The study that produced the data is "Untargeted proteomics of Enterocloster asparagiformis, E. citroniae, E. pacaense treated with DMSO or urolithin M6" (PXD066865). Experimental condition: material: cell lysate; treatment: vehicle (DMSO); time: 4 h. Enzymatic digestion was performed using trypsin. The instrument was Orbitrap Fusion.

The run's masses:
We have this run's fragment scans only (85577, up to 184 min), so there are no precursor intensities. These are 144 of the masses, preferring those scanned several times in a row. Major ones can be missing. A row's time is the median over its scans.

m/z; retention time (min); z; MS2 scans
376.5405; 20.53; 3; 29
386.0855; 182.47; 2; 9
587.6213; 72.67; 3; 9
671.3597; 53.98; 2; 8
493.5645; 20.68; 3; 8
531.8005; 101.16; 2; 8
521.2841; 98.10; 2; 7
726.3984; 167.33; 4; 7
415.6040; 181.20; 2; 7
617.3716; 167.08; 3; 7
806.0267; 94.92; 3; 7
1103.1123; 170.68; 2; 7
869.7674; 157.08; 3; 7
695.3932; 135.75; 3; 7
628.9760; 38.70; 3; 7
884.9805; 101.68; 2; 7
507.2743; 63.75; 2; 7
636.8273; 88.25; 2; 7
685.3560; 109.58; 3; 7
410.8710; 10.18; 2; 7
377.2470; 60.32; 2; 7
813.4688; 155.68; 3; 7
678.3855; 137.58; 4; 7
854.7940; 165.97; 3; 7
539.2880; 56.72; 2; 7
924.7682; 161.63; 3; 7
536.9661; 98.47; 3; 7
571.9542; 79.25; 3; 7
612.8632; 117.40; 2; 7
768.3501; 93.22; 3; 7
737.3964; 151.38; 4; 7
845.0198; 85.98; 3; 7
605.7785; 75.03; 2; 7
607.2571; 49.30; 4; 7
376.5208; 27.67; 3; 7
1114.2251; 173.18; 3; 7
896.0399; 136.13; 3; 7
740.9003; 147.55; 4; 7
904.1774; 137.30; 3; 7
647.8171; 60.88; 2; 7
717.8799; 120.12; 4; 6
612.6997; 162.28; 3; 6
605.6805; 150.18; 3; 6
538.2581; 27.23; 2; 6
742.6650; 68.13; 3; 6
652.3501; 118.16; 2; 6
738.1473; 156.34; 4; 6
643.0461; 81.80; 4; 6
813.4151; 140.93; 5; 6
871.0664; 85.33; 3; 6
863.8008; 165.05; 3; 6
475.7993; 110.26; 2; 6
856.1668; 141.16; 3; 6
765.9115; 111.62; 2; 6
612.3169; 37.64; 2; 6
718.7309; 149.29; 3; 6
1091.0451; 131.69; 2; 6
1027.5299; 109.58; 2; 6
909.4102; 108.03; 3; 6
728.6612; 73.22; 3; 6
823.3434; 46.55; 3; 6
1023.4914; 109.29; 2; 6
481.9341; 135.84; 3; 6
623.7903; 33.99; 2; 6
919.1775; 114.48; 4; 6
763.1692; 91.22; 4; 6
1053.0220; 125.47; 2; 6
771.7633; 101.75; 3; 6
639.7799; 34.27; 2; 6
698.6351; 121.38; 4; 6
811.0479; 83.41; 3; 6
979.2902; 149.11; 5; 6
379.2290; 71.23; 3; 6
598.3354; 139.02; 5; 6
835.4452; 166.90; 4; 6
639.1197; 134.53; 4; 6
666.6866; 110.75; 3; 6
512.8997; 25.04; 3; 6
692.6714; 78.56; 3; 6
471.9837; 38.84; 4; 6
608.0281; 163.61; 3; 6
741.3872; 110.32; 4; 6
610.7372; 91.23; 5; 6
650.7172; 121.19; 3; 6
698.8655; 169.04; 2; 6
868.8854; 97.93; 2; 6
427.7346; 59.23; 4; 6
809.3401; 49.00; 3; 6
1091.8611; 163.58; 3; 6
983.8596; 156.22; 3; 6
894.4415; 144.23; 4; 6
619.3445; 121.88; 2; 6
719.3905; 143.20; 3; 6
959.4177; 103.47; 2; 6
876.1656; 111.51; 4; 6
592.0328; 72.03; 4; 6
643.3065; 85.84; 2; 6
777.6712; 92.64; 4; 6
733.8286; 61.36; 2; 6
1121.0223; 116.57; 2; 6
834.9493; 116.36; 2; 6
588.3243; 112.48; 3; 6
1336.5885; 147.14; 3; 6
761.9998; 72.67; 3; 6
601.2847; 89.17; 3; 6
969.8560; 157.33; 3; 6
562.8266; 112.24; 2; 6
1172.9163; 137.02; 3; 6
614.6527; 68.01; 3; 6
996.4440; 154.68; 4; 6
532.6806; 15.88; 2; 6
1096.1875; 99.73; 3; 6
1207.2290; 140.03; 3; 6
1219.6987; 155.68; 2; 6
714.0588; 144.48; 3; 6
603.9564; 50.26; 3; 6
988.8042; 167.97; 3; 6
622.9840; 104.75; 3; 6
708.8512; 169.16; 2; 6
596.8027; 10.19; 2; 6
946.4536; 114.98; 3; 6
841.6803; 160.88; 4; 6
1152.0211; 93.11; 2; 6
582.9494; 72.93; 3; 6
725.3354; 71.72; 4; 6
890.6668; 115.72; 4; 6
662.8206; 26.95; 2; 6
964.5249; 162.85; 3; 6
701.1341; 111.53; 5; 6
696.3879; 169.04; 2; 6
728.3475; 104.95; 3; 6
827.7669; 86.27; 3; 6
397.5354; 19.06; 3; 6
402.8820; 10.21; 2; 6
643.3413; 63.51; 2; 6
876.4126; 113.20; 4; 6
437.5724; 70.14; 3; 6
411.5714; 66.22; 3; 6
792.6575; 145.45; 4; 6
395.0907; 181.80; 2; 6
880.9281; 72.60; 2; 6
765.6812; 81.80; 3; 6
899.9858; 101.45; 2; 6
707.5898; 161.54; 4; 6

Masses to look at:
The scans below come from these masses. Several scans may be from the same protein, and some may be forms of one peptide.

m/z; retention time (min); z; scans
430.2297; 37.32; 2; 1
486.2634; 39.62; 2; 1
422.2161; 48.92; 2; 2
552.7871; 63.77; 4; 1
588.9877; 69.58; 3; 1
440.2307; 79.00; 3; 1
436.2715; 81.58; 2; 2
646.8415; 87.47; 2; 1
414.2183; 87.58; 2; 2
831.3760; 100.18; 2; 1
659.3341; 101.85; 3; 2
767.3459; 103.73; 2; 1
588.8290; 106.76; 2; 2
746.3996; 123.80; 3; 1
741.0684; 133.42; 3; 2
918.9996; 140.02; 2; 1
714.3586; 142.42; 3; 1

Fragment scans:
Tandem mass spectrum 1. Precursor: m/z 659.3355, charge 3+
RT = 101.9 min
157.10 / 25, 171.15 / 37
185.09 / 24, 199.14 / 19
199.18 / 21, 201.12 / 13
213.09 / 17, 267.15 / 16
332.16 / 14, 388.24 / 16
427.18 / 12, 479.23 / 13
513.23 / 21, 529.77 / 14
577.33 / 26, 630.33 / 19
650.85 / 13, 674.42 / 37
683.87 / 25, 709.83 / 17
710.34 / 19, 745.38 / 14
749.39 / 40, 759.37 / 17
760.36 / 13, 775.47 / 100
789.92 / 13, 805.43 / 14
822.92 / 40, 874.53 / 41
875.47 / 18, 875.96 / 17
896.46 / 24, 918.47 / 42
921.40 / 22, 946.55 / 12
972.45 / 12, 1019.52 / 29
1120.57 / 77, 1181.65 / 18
Fragment ions: 674.42 y6; 775.47 y7; 388.24 y7^2; 874.53 y8; 1181.65 y11; 683.87 y13^2; 749.39 y14^2; 822.92 y15^2; 896.46 y16^2; 630.33 y17^3; 185.09 b2; 332.16 b3; 479.23 b4; 921.40 b9-H2O; 157.10 a2; 201.12 VT internal
Rank 1: SPFFMNAGSYVTGTQLKK
Conf.: 0.90
Other candidates: none

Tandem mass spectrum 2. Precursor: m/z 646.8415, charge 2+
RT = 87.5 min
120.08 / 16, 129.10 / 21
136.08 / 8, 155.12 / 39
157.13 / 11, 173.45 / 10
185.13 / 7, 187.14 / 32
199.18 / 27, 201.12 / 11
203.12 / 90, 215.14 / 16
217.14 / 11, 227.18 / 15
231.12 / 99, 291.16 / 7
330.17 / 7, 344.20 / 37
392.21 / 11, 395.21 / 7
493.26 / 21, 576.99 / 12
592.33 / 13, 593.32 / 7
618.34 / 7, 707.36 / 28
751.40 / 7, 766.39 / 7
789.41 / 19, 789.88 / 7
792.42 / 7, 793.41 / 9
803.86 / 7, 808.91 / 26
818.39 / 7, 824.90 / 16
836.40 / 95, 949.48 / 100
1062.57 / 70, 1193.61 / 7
Fragment ions: 291.16 y3; 392.21 y4; 493.26 y5; 592.33 y6; 707.36 y7; 836.40 y8; 949.48 y9; 1062.57 y10; 1193.61 y11; 231.12 b2; 344.20 b3; 129.10 y1-H2O; 818.39 y8-H2O; 203.12 a2; 199.18 II-CO internal; 201.12 VT internal; 227.18 II internal
Rank 1: VMIIEDVTTSGK
Conf.: 0.99
Other candidates: none

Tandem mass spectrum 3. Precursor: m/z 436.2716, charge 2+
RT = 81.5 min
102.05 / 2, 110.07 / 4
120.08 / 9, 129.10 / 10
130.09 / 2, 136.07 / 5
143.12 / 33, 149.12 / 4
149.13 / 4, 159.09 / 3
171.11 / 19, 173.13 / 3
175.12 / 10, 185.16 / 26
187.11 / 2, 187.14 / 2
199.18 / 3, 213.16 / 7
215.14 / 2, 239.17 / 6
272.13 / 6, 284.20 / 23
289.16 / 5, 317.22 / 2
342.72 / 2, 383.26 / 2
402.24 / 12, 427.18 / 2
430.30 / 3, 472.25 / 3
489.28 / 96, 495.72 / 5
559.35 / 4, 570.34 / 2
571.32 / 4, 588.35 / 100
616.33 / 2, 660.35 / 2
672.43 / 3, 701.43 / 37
Fragment ions: 175.12 y1; 289.16 y2; 402.24 y3; 489.28 y4; 588.35 y5; 701.43 y6; 171.11 b2; 284.20 b3; 383.26 b4; 272.13 y2-NH3; 472.25 y4-NH3; 570.34 y5-H2O; 571.32 y5-NH3; 143.12 a2; 185.16 IV-CO internal; 187.11 VS internal; 213.16 IV internal
Rank 1: GLIVSLNR
Conf.: 0.99
Other candidates: none

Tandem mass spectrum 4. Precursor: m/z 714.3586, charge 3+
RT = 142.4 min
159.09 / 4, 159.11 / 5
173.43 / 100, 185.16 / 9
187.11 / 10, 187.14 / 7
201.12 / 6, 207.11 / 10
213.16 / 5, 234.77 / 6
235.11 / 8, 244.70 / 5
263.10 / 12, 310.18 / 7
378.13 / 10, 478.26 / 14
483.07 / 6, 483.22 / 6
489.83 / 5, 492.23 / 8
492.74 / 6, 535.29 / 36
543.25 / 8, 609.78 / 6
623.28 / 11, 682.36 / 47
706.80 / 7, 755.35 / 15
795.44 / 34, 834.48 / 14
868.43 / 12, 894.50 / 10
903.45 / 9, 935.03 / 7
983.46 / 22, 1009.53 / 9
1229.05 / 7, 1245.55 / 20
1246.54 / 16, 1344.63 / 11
Fragment ions: 310.18 y2; 478.26 y4; 535.29 y5; 682.36 y6; 795.44 y7; 894.50 y8; 1009.53 y9; 755.35 b7; 868.43 b8; 983.46 b9; 492.23 b9^2; 1245.55 b11; 623.28 b11^2; 1344.63 b12; 483.22 b9-H2O^2; 185.16 VL-CO internal; 207.11 AY-CO internal; 213.16 VL internal; 235.11 AY internal; 263.10 DF internal; 378.13 DFD internal
Rank 1: AIHDNFGLDFDVLFGPAYK selected as M+2
Conf.: 0.99
Other candidates: none

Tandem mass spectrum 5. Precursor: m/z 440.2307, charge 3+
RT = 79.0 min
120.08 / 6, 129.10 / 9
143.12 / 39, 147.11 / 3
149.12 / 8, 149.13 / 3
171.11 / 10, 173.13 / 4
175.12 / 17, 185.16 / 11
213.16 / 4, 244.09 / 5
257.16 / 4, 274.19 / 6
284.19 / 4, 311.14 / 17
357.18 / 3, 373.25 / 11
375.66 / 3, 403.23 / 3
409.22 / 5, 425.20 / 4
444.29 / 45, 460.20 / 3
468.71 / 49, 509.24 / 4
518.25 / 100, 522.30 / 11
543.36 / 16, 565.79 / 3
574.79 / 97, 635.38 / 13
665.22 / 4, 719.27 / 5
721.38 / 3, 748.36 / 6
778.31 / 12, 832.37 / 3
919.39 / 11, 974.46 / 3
Fragment ions: 175.12 y1; 311.14 y4^2; 425.20 y6^2; 468.71 y7^2; 518.25 y8^2; 574.79 y9^2; 171.11 b2; 284.19 b3; 719.27 y5-NH3; 919.39 y7-NH3; 460.20 y7-NH3^2; 509.24 y8-H2O^2; 565.79 y9-H2O^2; 143.12 a2; 185.16 IV-CO internal; 213.16 IV internal
Rank 1: GLIVSLDRC[+58.0055]ER
Conf.: 0.90
Other candidates: none

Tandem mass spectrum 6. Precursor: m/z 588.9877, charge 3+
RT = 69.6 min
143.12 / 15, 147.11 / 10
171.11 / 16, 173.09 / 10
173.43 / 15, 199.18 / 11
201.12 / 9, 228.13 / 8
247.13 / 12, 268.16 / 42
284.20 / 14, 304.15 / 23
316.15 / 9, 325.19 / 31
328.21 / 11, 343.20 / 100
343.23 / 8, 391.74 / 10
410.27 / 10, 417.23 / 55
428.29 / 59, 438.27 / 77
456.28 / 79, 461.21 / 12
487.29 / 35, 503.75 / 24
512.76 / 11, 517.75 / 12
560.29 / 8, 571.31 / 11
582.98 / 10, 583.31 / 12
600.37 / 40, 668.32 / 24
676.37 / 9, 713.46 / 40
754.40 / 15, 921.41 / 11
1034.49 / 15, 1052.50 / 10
Fragment ions: 147.11 y1; 343.23 y3; 487.29 y5; 600.37 y6; 713.46 y7; 1052.50 b10; 921.41 b9-H2O; 461.21 b9-H2O^2; 1034.49 b10-H2O; 517.75 b10-H2O^2; 201.12 a2; 582.98 prec-H2O^3; 583.31 prec-NH3^3; 284.20 GIL internal; 343.20 VKD internal
Rank 1: EVKDHGDTGILLGSPVK
Conf.: 0.90
Other candidates: none

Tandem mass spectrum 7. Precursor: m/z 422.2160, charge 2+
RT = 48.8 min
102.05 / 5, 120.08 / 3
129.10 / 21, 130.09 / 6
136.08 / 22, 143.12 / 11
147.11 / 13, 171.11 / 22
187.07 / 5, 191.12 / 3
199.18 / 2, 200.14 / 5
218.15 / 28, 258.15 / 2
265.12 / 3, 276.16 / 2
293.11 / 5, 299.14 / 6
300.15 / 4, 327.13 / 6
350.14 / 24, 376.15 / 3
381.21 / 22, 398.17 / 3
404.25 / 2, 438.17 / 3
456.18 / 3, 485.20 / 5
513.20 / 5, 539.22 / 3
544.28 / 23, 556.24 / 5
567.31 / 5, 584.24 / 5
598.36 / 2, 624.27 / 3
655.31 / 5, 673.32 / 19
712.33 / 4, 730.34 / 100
Fragment ions: 147.11 y1; 218.15 y2; 381.21 y3; 544.28 y4; 673.32 y5; 730.34 y6; 171.11 b2; 300.15 b3; 129.10 y1-H2O; 130.09 y1-NH3; 200.14 y2-H2O; 655.31 y5-H2O; 712.33 y6-H2O; 143.12 a2; 187.07 GE internal; 265.12 EY-CO internal; 293.11 EY internal; 299.14 YY-CO internal; 327.13 YY internal; 350.14 GEY internal; 398.17 YYA internal; 438.17 EYY-H2O internal; 456.18 EYY internal; 513.20 GEYY internal; 102.05 imm E; 136.08 imm Y
Rank 1: LGEYYAK
Conf.: 0.99
Other candidates: none

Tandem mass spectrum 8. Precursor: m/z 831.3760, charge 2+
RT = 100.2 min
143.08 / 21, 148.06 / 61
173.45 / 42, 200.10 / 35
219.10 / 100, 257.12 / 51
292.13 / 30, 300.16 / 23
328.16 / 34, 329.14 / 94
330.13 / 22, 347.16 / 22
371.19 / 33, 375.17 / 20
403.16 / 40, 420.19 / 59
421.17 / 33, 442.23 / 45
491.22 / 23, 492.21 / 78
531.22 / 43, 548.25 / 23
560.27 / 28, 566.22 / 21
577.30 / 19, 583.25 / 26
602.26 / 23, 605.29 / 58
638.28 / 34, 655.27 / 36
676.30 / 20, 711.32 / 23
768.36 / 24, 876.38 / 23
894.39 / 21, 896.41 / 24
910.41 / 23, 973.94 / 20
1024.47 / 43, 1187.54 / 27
Fragment ions: 148.06 y1; 219.10 y2; 347.16 y3; 638.28 y6; 894.39 y8; 143.08 b2; 371.19 b4; 442.23 b5; 605.29 b6; 768.36 b7; 896.41 b8; 1024.47 b9; 1187.54 b10; 329.14 y3-H2O; 330.13 y3-NH3; 876.38 y8-H2O; 577.30 a6; 200.10 AQ internal; 257.12 QQ internal; 292.13 YQ internal; 300.16 AID internal; 328.16 GAQA internal; 420.19 YQQ internal; 583.25 YYQQ internal
Rank 1: AAIDAYYQQYGAQAE
Conf.: 0.99
Other candidates: none

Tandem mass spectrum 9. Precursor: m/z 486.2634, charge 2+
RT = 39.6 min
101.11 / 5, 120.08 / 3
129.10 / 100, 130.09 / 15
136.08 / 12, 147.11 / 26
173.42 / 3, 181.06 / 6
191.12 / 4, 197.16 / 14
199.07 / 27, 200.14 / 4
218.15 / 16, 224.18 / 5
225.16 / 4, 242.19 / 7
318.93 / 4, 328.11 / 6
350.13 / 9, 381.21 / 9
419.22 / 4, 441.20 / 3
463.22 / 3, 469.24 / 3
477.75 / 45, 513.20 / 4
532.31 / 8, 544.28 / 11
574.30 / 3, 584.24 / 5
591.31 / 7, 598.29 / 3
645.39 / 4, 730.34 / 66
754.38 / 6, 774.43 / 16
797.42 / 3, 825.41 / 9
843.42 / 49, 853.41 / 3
Relative to scan 7, the neutral mass is about 128.09 Da heavier. Recurring here: scan 7's y1, y2, y3, y4 and y6.
Fragment ions: 147.11 y1; 218.15 y2; 381.21 y3; 544.28 y4; 730.34 y6; 843.42 y7; 242.19 b2; 591.31 b5; 754.38 b6; 825.41 b7; 129.10 y1-H2O; 130.09 y1-NH3; 200.14 y2-H2O; 224.18 b2-H2O; 225.16 b2-NH3; 101.11 a1; 797.42 a7; 477.75 prec-NH3^2; 350.13 GEY internal; 463.22 LGEY internal; 513.20 GEYY internal; 136.08 imm Y
Rank 1: KLGEYYAK
Conf.: 0.99
Other candidates: none

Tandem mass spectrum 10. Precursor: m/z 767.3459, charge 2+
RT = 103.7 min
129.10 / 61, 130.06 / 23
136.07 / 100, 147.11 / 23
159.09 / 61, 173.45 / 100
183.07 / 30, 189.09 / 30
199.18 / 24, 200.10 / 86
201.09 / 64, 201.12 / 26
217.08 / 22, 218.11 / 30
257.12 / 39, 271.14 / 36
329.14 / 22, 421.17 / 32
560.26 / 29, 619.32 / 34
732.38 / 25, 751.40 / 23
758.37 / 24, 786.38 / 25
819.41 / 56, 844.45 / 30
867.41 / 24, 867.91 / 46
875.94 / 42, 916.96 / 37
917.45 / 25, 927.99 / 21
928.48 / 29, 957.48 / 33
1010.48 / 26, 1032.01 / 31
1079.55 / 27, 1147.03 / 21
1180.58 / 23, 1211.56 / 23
Fragment ions: 218.11 y2; 200.10 y2-H2O; 201.09 y2-NH3; 271.14 y3-H2O; 329.14 y4-NH3; 136.07 imm Y
Rank 1: AAIDAYYEQYGAQA
Conf.: 0.60
Other candidates: none

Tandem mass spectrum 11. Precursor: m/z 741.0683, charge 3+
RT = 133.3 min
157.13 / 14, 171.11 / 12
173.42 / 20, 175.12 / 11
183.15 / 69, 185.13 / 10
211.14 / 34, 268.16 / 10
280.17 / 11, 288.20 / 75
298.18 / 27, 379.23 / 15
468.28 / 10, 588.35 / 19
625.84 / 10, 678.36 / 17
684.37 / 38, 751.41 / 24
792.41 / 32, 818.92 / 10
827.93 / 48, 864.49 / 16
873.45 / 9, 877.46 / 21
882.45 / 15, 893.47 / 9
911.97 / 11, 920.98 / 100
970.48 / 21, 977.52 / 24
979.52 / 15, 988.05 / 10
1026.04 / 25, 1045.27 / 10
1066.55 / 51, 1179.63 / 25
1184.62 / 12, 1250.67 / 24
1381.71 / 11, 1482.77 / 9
Fragment ions: 175.12 y1; 288.20 y2; 588.35 y5; 751.41 y6; 864.49 y7; 979.52 y8; 1066.55 y9; 1179.63 y10; 1250.67 y11; 625.84 y11^2; 1381.71 y12; 1482.77 y13; 792.41 y14^2; 827.93 y15^2; 877.46 y16^2; 920.98 y17^2; 977.52 y18^2; 1026.04 y19^2; 684.37 y19^3; 171.11 b2; 268.16 b3; 468.28 b5; 818.92 y15-H2O^2; 911.97 y17-H2O^2; 157.13 AI-CO internal; 183.15 IP-CO internal; 185.13 AI internal; 211.14 IP internal; 280.17 PLS-H2O internal; 298.18 PLS internal
Rank 1: GIPLSVATTMAISDLYGKDIR
Conf.: 0.99
Other candidates: none

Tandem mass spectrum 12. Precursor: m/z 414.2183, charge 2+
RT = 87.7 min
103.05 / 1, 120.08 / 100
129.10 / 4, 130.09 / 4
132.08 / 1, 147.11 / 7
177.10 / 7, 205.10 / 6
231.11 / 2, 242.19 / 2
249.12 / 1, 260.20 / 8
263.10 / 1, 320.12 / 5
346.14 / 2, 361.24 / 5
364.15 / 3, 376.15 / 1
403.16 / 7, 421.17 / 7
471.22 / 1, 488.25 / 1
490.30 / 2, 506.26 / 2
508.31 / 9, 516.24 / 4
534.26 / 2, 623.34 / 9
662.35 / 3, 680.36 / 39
Fragment ions: 147.11 y1; 260.20 y2; 361.24 y3; 508.31 y4; 623.34 y5; 680.36 y6; 205.10 b2; 320.12 b3; 129.10 y1-H2O; 130.09 y1-NH3; 242.19 y2-H2O; 490.30 y4-H2O; 662.35 y6-H2O; 177.10 a2; 231.11 FT-H2O internal; 249.12 FT internal; 263.10 DF internal; 346.14 DFT-H2O internal; 364.15 DFT internal; 421.17 GDFT internal; 120.08 imm F
Rank 1: FGDFTLK
Conf.: 0.99
Other candidates: none

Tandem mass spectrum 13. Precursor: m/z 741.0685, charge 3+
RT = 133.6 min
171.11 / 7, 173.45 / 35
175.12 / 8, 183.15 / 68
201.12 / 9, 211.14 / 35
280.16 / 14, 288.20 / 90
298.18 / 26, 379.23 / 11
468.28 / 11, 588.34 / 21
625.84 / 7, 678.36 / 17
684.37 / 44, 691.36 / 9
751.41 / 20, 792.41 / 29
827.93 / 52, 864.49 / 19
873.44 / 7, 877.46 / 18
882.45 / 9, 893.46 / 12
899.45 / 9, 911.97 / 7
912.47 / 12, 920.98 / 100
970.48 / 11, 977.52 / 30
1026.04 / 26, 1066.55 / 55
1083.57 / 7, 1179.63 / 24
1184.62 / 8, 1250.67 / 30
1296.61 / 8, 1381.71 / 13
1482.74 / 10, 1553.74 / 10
Same precursor as scan 11 and at about the same time. Shared peaks include that scan's y12, y14^2, y15^2, y16^2, y17^2, y18^2, y19^2 and y19^3.
Fragment ions: 175.12 y1; 288.20 y2; 588.34 y5; 751.41 y6; 864.49 y7; 1066.55 y9; 1179.63 y10; 1250.67 y11; 625.84 y11^2; 1381.71 y12; 691.36 y12^2; 792.41 y14^2; 827.93 y15^2; 877.46 y16^2; 920.98 y17^2; 977.52 y18^2; 1026.04 y19^2; 684.37 y19^3; 171.11 b2; 468.28 b5; 911.97 y17-H2O^2; 183.15 IP-CO internal; 201.12 LS internal; 211.14 IP internal; 280.16 PLS-H2O internal; 298.18 PLS internal; 912.47 y17-H2O^2 13C
Rank 1: GIPLSVATTMAISDLYGKDIR
Conf.: 0.99
Other candidates: none

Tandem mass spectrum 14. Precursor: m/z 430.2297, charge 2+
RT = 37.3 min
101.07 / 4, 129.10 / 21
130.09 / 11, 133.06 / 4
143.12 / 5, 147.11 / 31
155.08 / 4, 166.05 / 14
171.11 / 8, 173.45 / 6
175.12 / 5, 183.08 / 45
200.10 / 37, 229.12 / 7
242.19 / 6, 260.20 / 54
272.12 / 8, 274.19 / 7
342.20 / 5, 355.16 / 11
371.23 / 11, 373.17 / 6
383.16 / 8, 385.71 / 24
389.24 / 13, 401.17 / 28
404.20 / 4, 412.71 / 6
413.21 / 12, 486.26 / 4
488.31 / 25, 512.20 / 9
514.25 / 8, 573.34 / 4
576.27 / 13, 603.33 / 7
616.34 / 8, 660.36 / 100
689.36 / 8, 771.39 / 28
Fragment ions: 147.11 y1; 260.20 y2; 389.24 y3; 488.31 y4; 603.33 y5; 660.36 y6; 200.10 b2; 129.10 y1-H2O; 130.09 y1-NH3; 242.19 y2-H2O; 371.23 y3-H2O; 771.39 y7-NH3; 385.71 y7-H2O^2; 183.08 b2-NH3; 229.12 VE internal; 272.12 GDV internal; 401.17 GDVE internal; 101.07 imm Q
Rank 1: AQGDVEIK
Conf.: 0.99
Other candidates: none

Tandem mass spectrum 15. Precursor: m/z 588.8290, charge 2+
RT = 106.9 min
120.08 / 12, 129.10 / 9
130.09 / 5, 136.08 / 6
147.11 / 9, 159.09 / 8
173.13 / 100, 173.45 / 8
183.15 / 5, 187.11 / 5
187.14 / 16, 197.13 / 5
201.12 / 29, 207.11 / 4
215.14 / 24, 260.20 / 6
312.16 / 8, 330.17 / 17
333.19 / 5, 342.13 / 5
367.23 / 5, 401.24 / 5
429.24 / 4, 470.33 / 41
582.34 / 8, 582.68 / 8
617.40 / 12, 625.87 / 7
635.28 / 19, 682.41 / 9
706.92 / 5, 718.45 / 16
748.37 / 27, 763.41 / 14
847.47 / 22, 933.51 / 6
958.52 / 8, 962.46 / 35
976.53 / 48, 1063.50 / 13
Fragment ions: 147.11 y1; 260.20 y2; 470.33 y4; 617.40 y5; 718.45 y6; 976.53 y8; 201.12 b2; 330.17 b3; 129.10 y1-H2O; 130.09 y1-NH3; 958.52 y8-H2O; 312.16 b3-H2O; 173.13 a2; 120.08 imm F
Rank 1: SIEETFPILK
Conf.: 0.99
Other candidates: none

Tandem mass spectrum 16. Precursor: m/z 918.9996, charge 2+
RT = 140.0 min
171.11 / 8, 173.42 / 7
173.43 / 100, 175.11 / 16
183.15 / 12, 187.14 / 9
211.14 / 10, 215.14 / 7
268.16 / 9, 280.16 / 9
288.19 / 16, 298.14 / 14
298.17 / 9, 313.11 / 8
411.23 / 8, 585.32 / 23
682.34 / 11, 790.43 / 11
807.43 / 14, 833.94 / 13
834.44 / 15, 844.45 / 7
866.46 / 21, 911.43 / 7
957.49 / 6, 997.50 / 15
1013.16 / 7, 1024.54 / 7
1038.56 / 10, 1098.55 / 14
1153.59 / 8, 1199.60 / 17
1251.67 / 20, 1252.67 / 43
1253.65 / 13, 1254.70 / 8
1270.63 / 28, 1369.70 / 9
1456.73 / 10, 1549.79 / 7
Against scan 11, this peptide measures about 384.20 Da lighter. Recurring here: that scan's b2 and b3. Moved by the same mass, divided by the ion's charge: scan 11's y9 to 682.34 (y6 here), y11 to 866.46 (y8 here), y12 to 997.50 (y9 here), y13 to 1098.55 (y10 here), y19^2 to 833.94 (y16^2 here).
Fragment ions: 682.34 y6; 866.46 y8; 997.50 y9; 1098.55 y10; 1199.60 y11; 1270.63 y12; 1369.70 y13; 1456.73 y14; 833.94 y16^2; 171.11 b2; 268.16 b3; 1024.54 b11-H2O; 280.16 PLS-H2O internal; 298.17 PLS internal; 834.44 y16^2 13C
Rank 1: GIPLSVATTMAISDLYGK
Conf.: 0.90
Other candidates: none

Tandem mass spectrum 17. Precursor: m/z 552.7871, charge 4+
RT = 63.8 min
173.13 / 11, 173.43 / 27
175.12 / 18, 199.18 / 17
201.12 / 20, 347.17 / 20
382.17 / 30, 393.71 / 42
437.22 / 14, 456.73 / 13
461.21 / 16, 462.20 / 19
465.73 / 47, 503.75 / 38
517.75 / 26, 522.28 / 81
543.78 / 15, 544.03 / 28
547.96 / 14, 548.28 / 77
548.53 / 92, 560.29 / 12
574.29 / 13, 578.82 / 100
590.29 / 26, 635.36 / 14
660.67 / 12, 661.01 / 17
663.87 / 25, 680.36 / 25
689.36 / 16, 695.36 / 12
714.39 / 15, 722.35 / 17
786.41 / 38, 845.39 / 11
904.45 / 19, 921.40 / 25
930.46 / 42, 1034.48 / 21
Against scan 6, the neutral mass is about 443.18 Da heavier. Shifted by that mass: that scan's y1 to 590.29 (y5 here), y3 to 786.41 (y7 here), y5 to 930.46 (y9 here).
Fragment ions: 175.12 y1; 347.17 y3; 462.20 y4; 590.29 y5; 689.36 y6; 786.41 y7; 393.71 y7^2; 437.22 y8^2; 930.46 y9; 465.73 y9^2; 522.28 y10^2; 578.82 y11^2; 635.36 y12^2; 663.87 y13^2; 714.39 y14^2; 660.67 y19^3; 456.73 y9-H2O^2; 382.17 b7-H2O^2; 921.40 b9-H2O; 461.21 b9-H2O^2; 1034.48 b10-H2O; 517.75 b10-H2O^2; 574.29 b11-H2O^2; 201.12 a2; 548.28 prec-H2O^4; 548.53 prec-NH3^4; 661.01 y19^3 13C
Rank 1: EVKDHGDTGILLGSPVKDGDR
Conf.: 0.99
Other candidates: none

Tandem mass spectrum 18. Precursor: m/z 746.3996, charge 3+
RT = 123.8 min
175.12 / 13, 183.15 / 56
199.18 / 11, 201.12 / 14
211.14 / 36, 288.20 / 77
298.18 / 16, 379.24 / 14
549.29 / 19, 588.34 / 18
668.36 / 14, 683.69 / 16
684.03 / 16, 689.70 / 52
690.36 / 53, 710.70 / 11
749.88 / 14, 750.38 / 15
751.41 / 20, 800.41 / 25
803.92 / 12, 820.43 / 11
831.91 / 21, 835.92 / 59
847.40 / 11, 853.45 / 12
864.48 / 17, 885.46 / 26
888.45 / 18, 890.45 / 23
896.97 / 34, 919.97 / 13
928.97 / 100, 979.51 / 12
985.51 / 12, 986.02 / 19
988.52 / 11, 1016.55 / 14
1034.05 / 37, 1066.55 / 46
Against scan 13, this peptide measures about 15.99 Da heavier. Shared peaks include scan 13's y1, y2, y5, y6, y7 and y9. Moved by the same mass, divided by the ion's charge: scan 13's y14^2 to 800.41, y15^2 to 835.92, y16^2 to 885.46, y17^2 to 928.97, y18^2 to 985.51.
Fragment ions: 175.12 y1; 288.20 y2; 588.34 y5; 751.41 y6; 864.48 y7; 979.51 y8; 1066.55 y9; 749.88 y13^2; 800.41 y14^2; 835.92 y15^2; 885.46 y16^2; 928.97 y17^2; 985.51 y18^2; 1034.05 y19^2; 689.70 y19^3; 690.36 y12-H2O^2; 803.92 y15-CH4SO^2; 853.45 y16-CH4SO^2; 896.97 y17-CH4SO^2; 919.97 y17-H2O^2; 183.15 IP-CO internal; 201.12 LS internal; 211.14 IP internal; 298.18 PLS internal; 750.38 y13^2 13C; 986.02 y18^2 13C
Rank 1: GIPLSVATTM(ox)AISDLYGKDIR
Conf.: 0.99
Other candidates: none

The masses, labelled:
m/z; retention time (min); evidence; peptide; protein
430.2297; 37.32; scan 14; AQGDVEIK; pyrE
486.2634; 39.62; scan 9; KLGEYYAK; pyrE
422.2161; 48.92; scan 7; LGEYYAK; pyrE
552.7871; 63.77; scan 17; EVKDHGDTGILLGSPVKDGDR; pyrE
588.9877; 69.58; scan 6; EVKDHGDTGILLGSPVK; pyrE
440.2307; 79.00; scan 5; GLIVSLDRC[+58.0055]ER; pyrE
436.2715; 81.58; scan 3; GLIVSLNR; a variant or close relative of pyrE
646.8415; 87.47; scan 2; VMIIEDVTTSGK; pyrE
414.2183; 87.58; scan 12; FGDFTLK; pyrE
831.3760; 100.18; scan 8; AAIDAYYQQYGAQAE; pyrE
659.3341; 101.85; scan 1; SPFFMNAGSYVTGTQLKK; pyrE
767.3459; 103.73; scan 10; AAIDAYYEQYGAQA (uncertain); pyrE (or a close relative), if the peptide is right
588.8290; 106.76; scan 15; SIEETFPILK; pyrE
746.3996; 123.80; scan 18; GIPLSVATTM(ox)AISDLYGKDIR; pyrE
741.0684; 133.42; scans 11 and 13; GIPLSVATTMAISDLYGKDIR; pyrE
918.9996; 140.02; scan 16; GIPLSVATTMAISDLYGK; pyrE
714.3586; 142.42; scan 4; AIHDNFGLDFDVLFGPAYK selected as M+2; pyrE

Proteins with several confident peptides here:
- Scans 1, 2, 3, 4, 5, 6, 7, 8, 9, 11, 12, 13, 14, 15, 16, 17 and 18: 15 peptides of Orotate phosphoribosyltransferase (pyrE, A0AA41K4Q0, Enterocloster citroniae) or of its close relatives. Scan 10 may belong here too.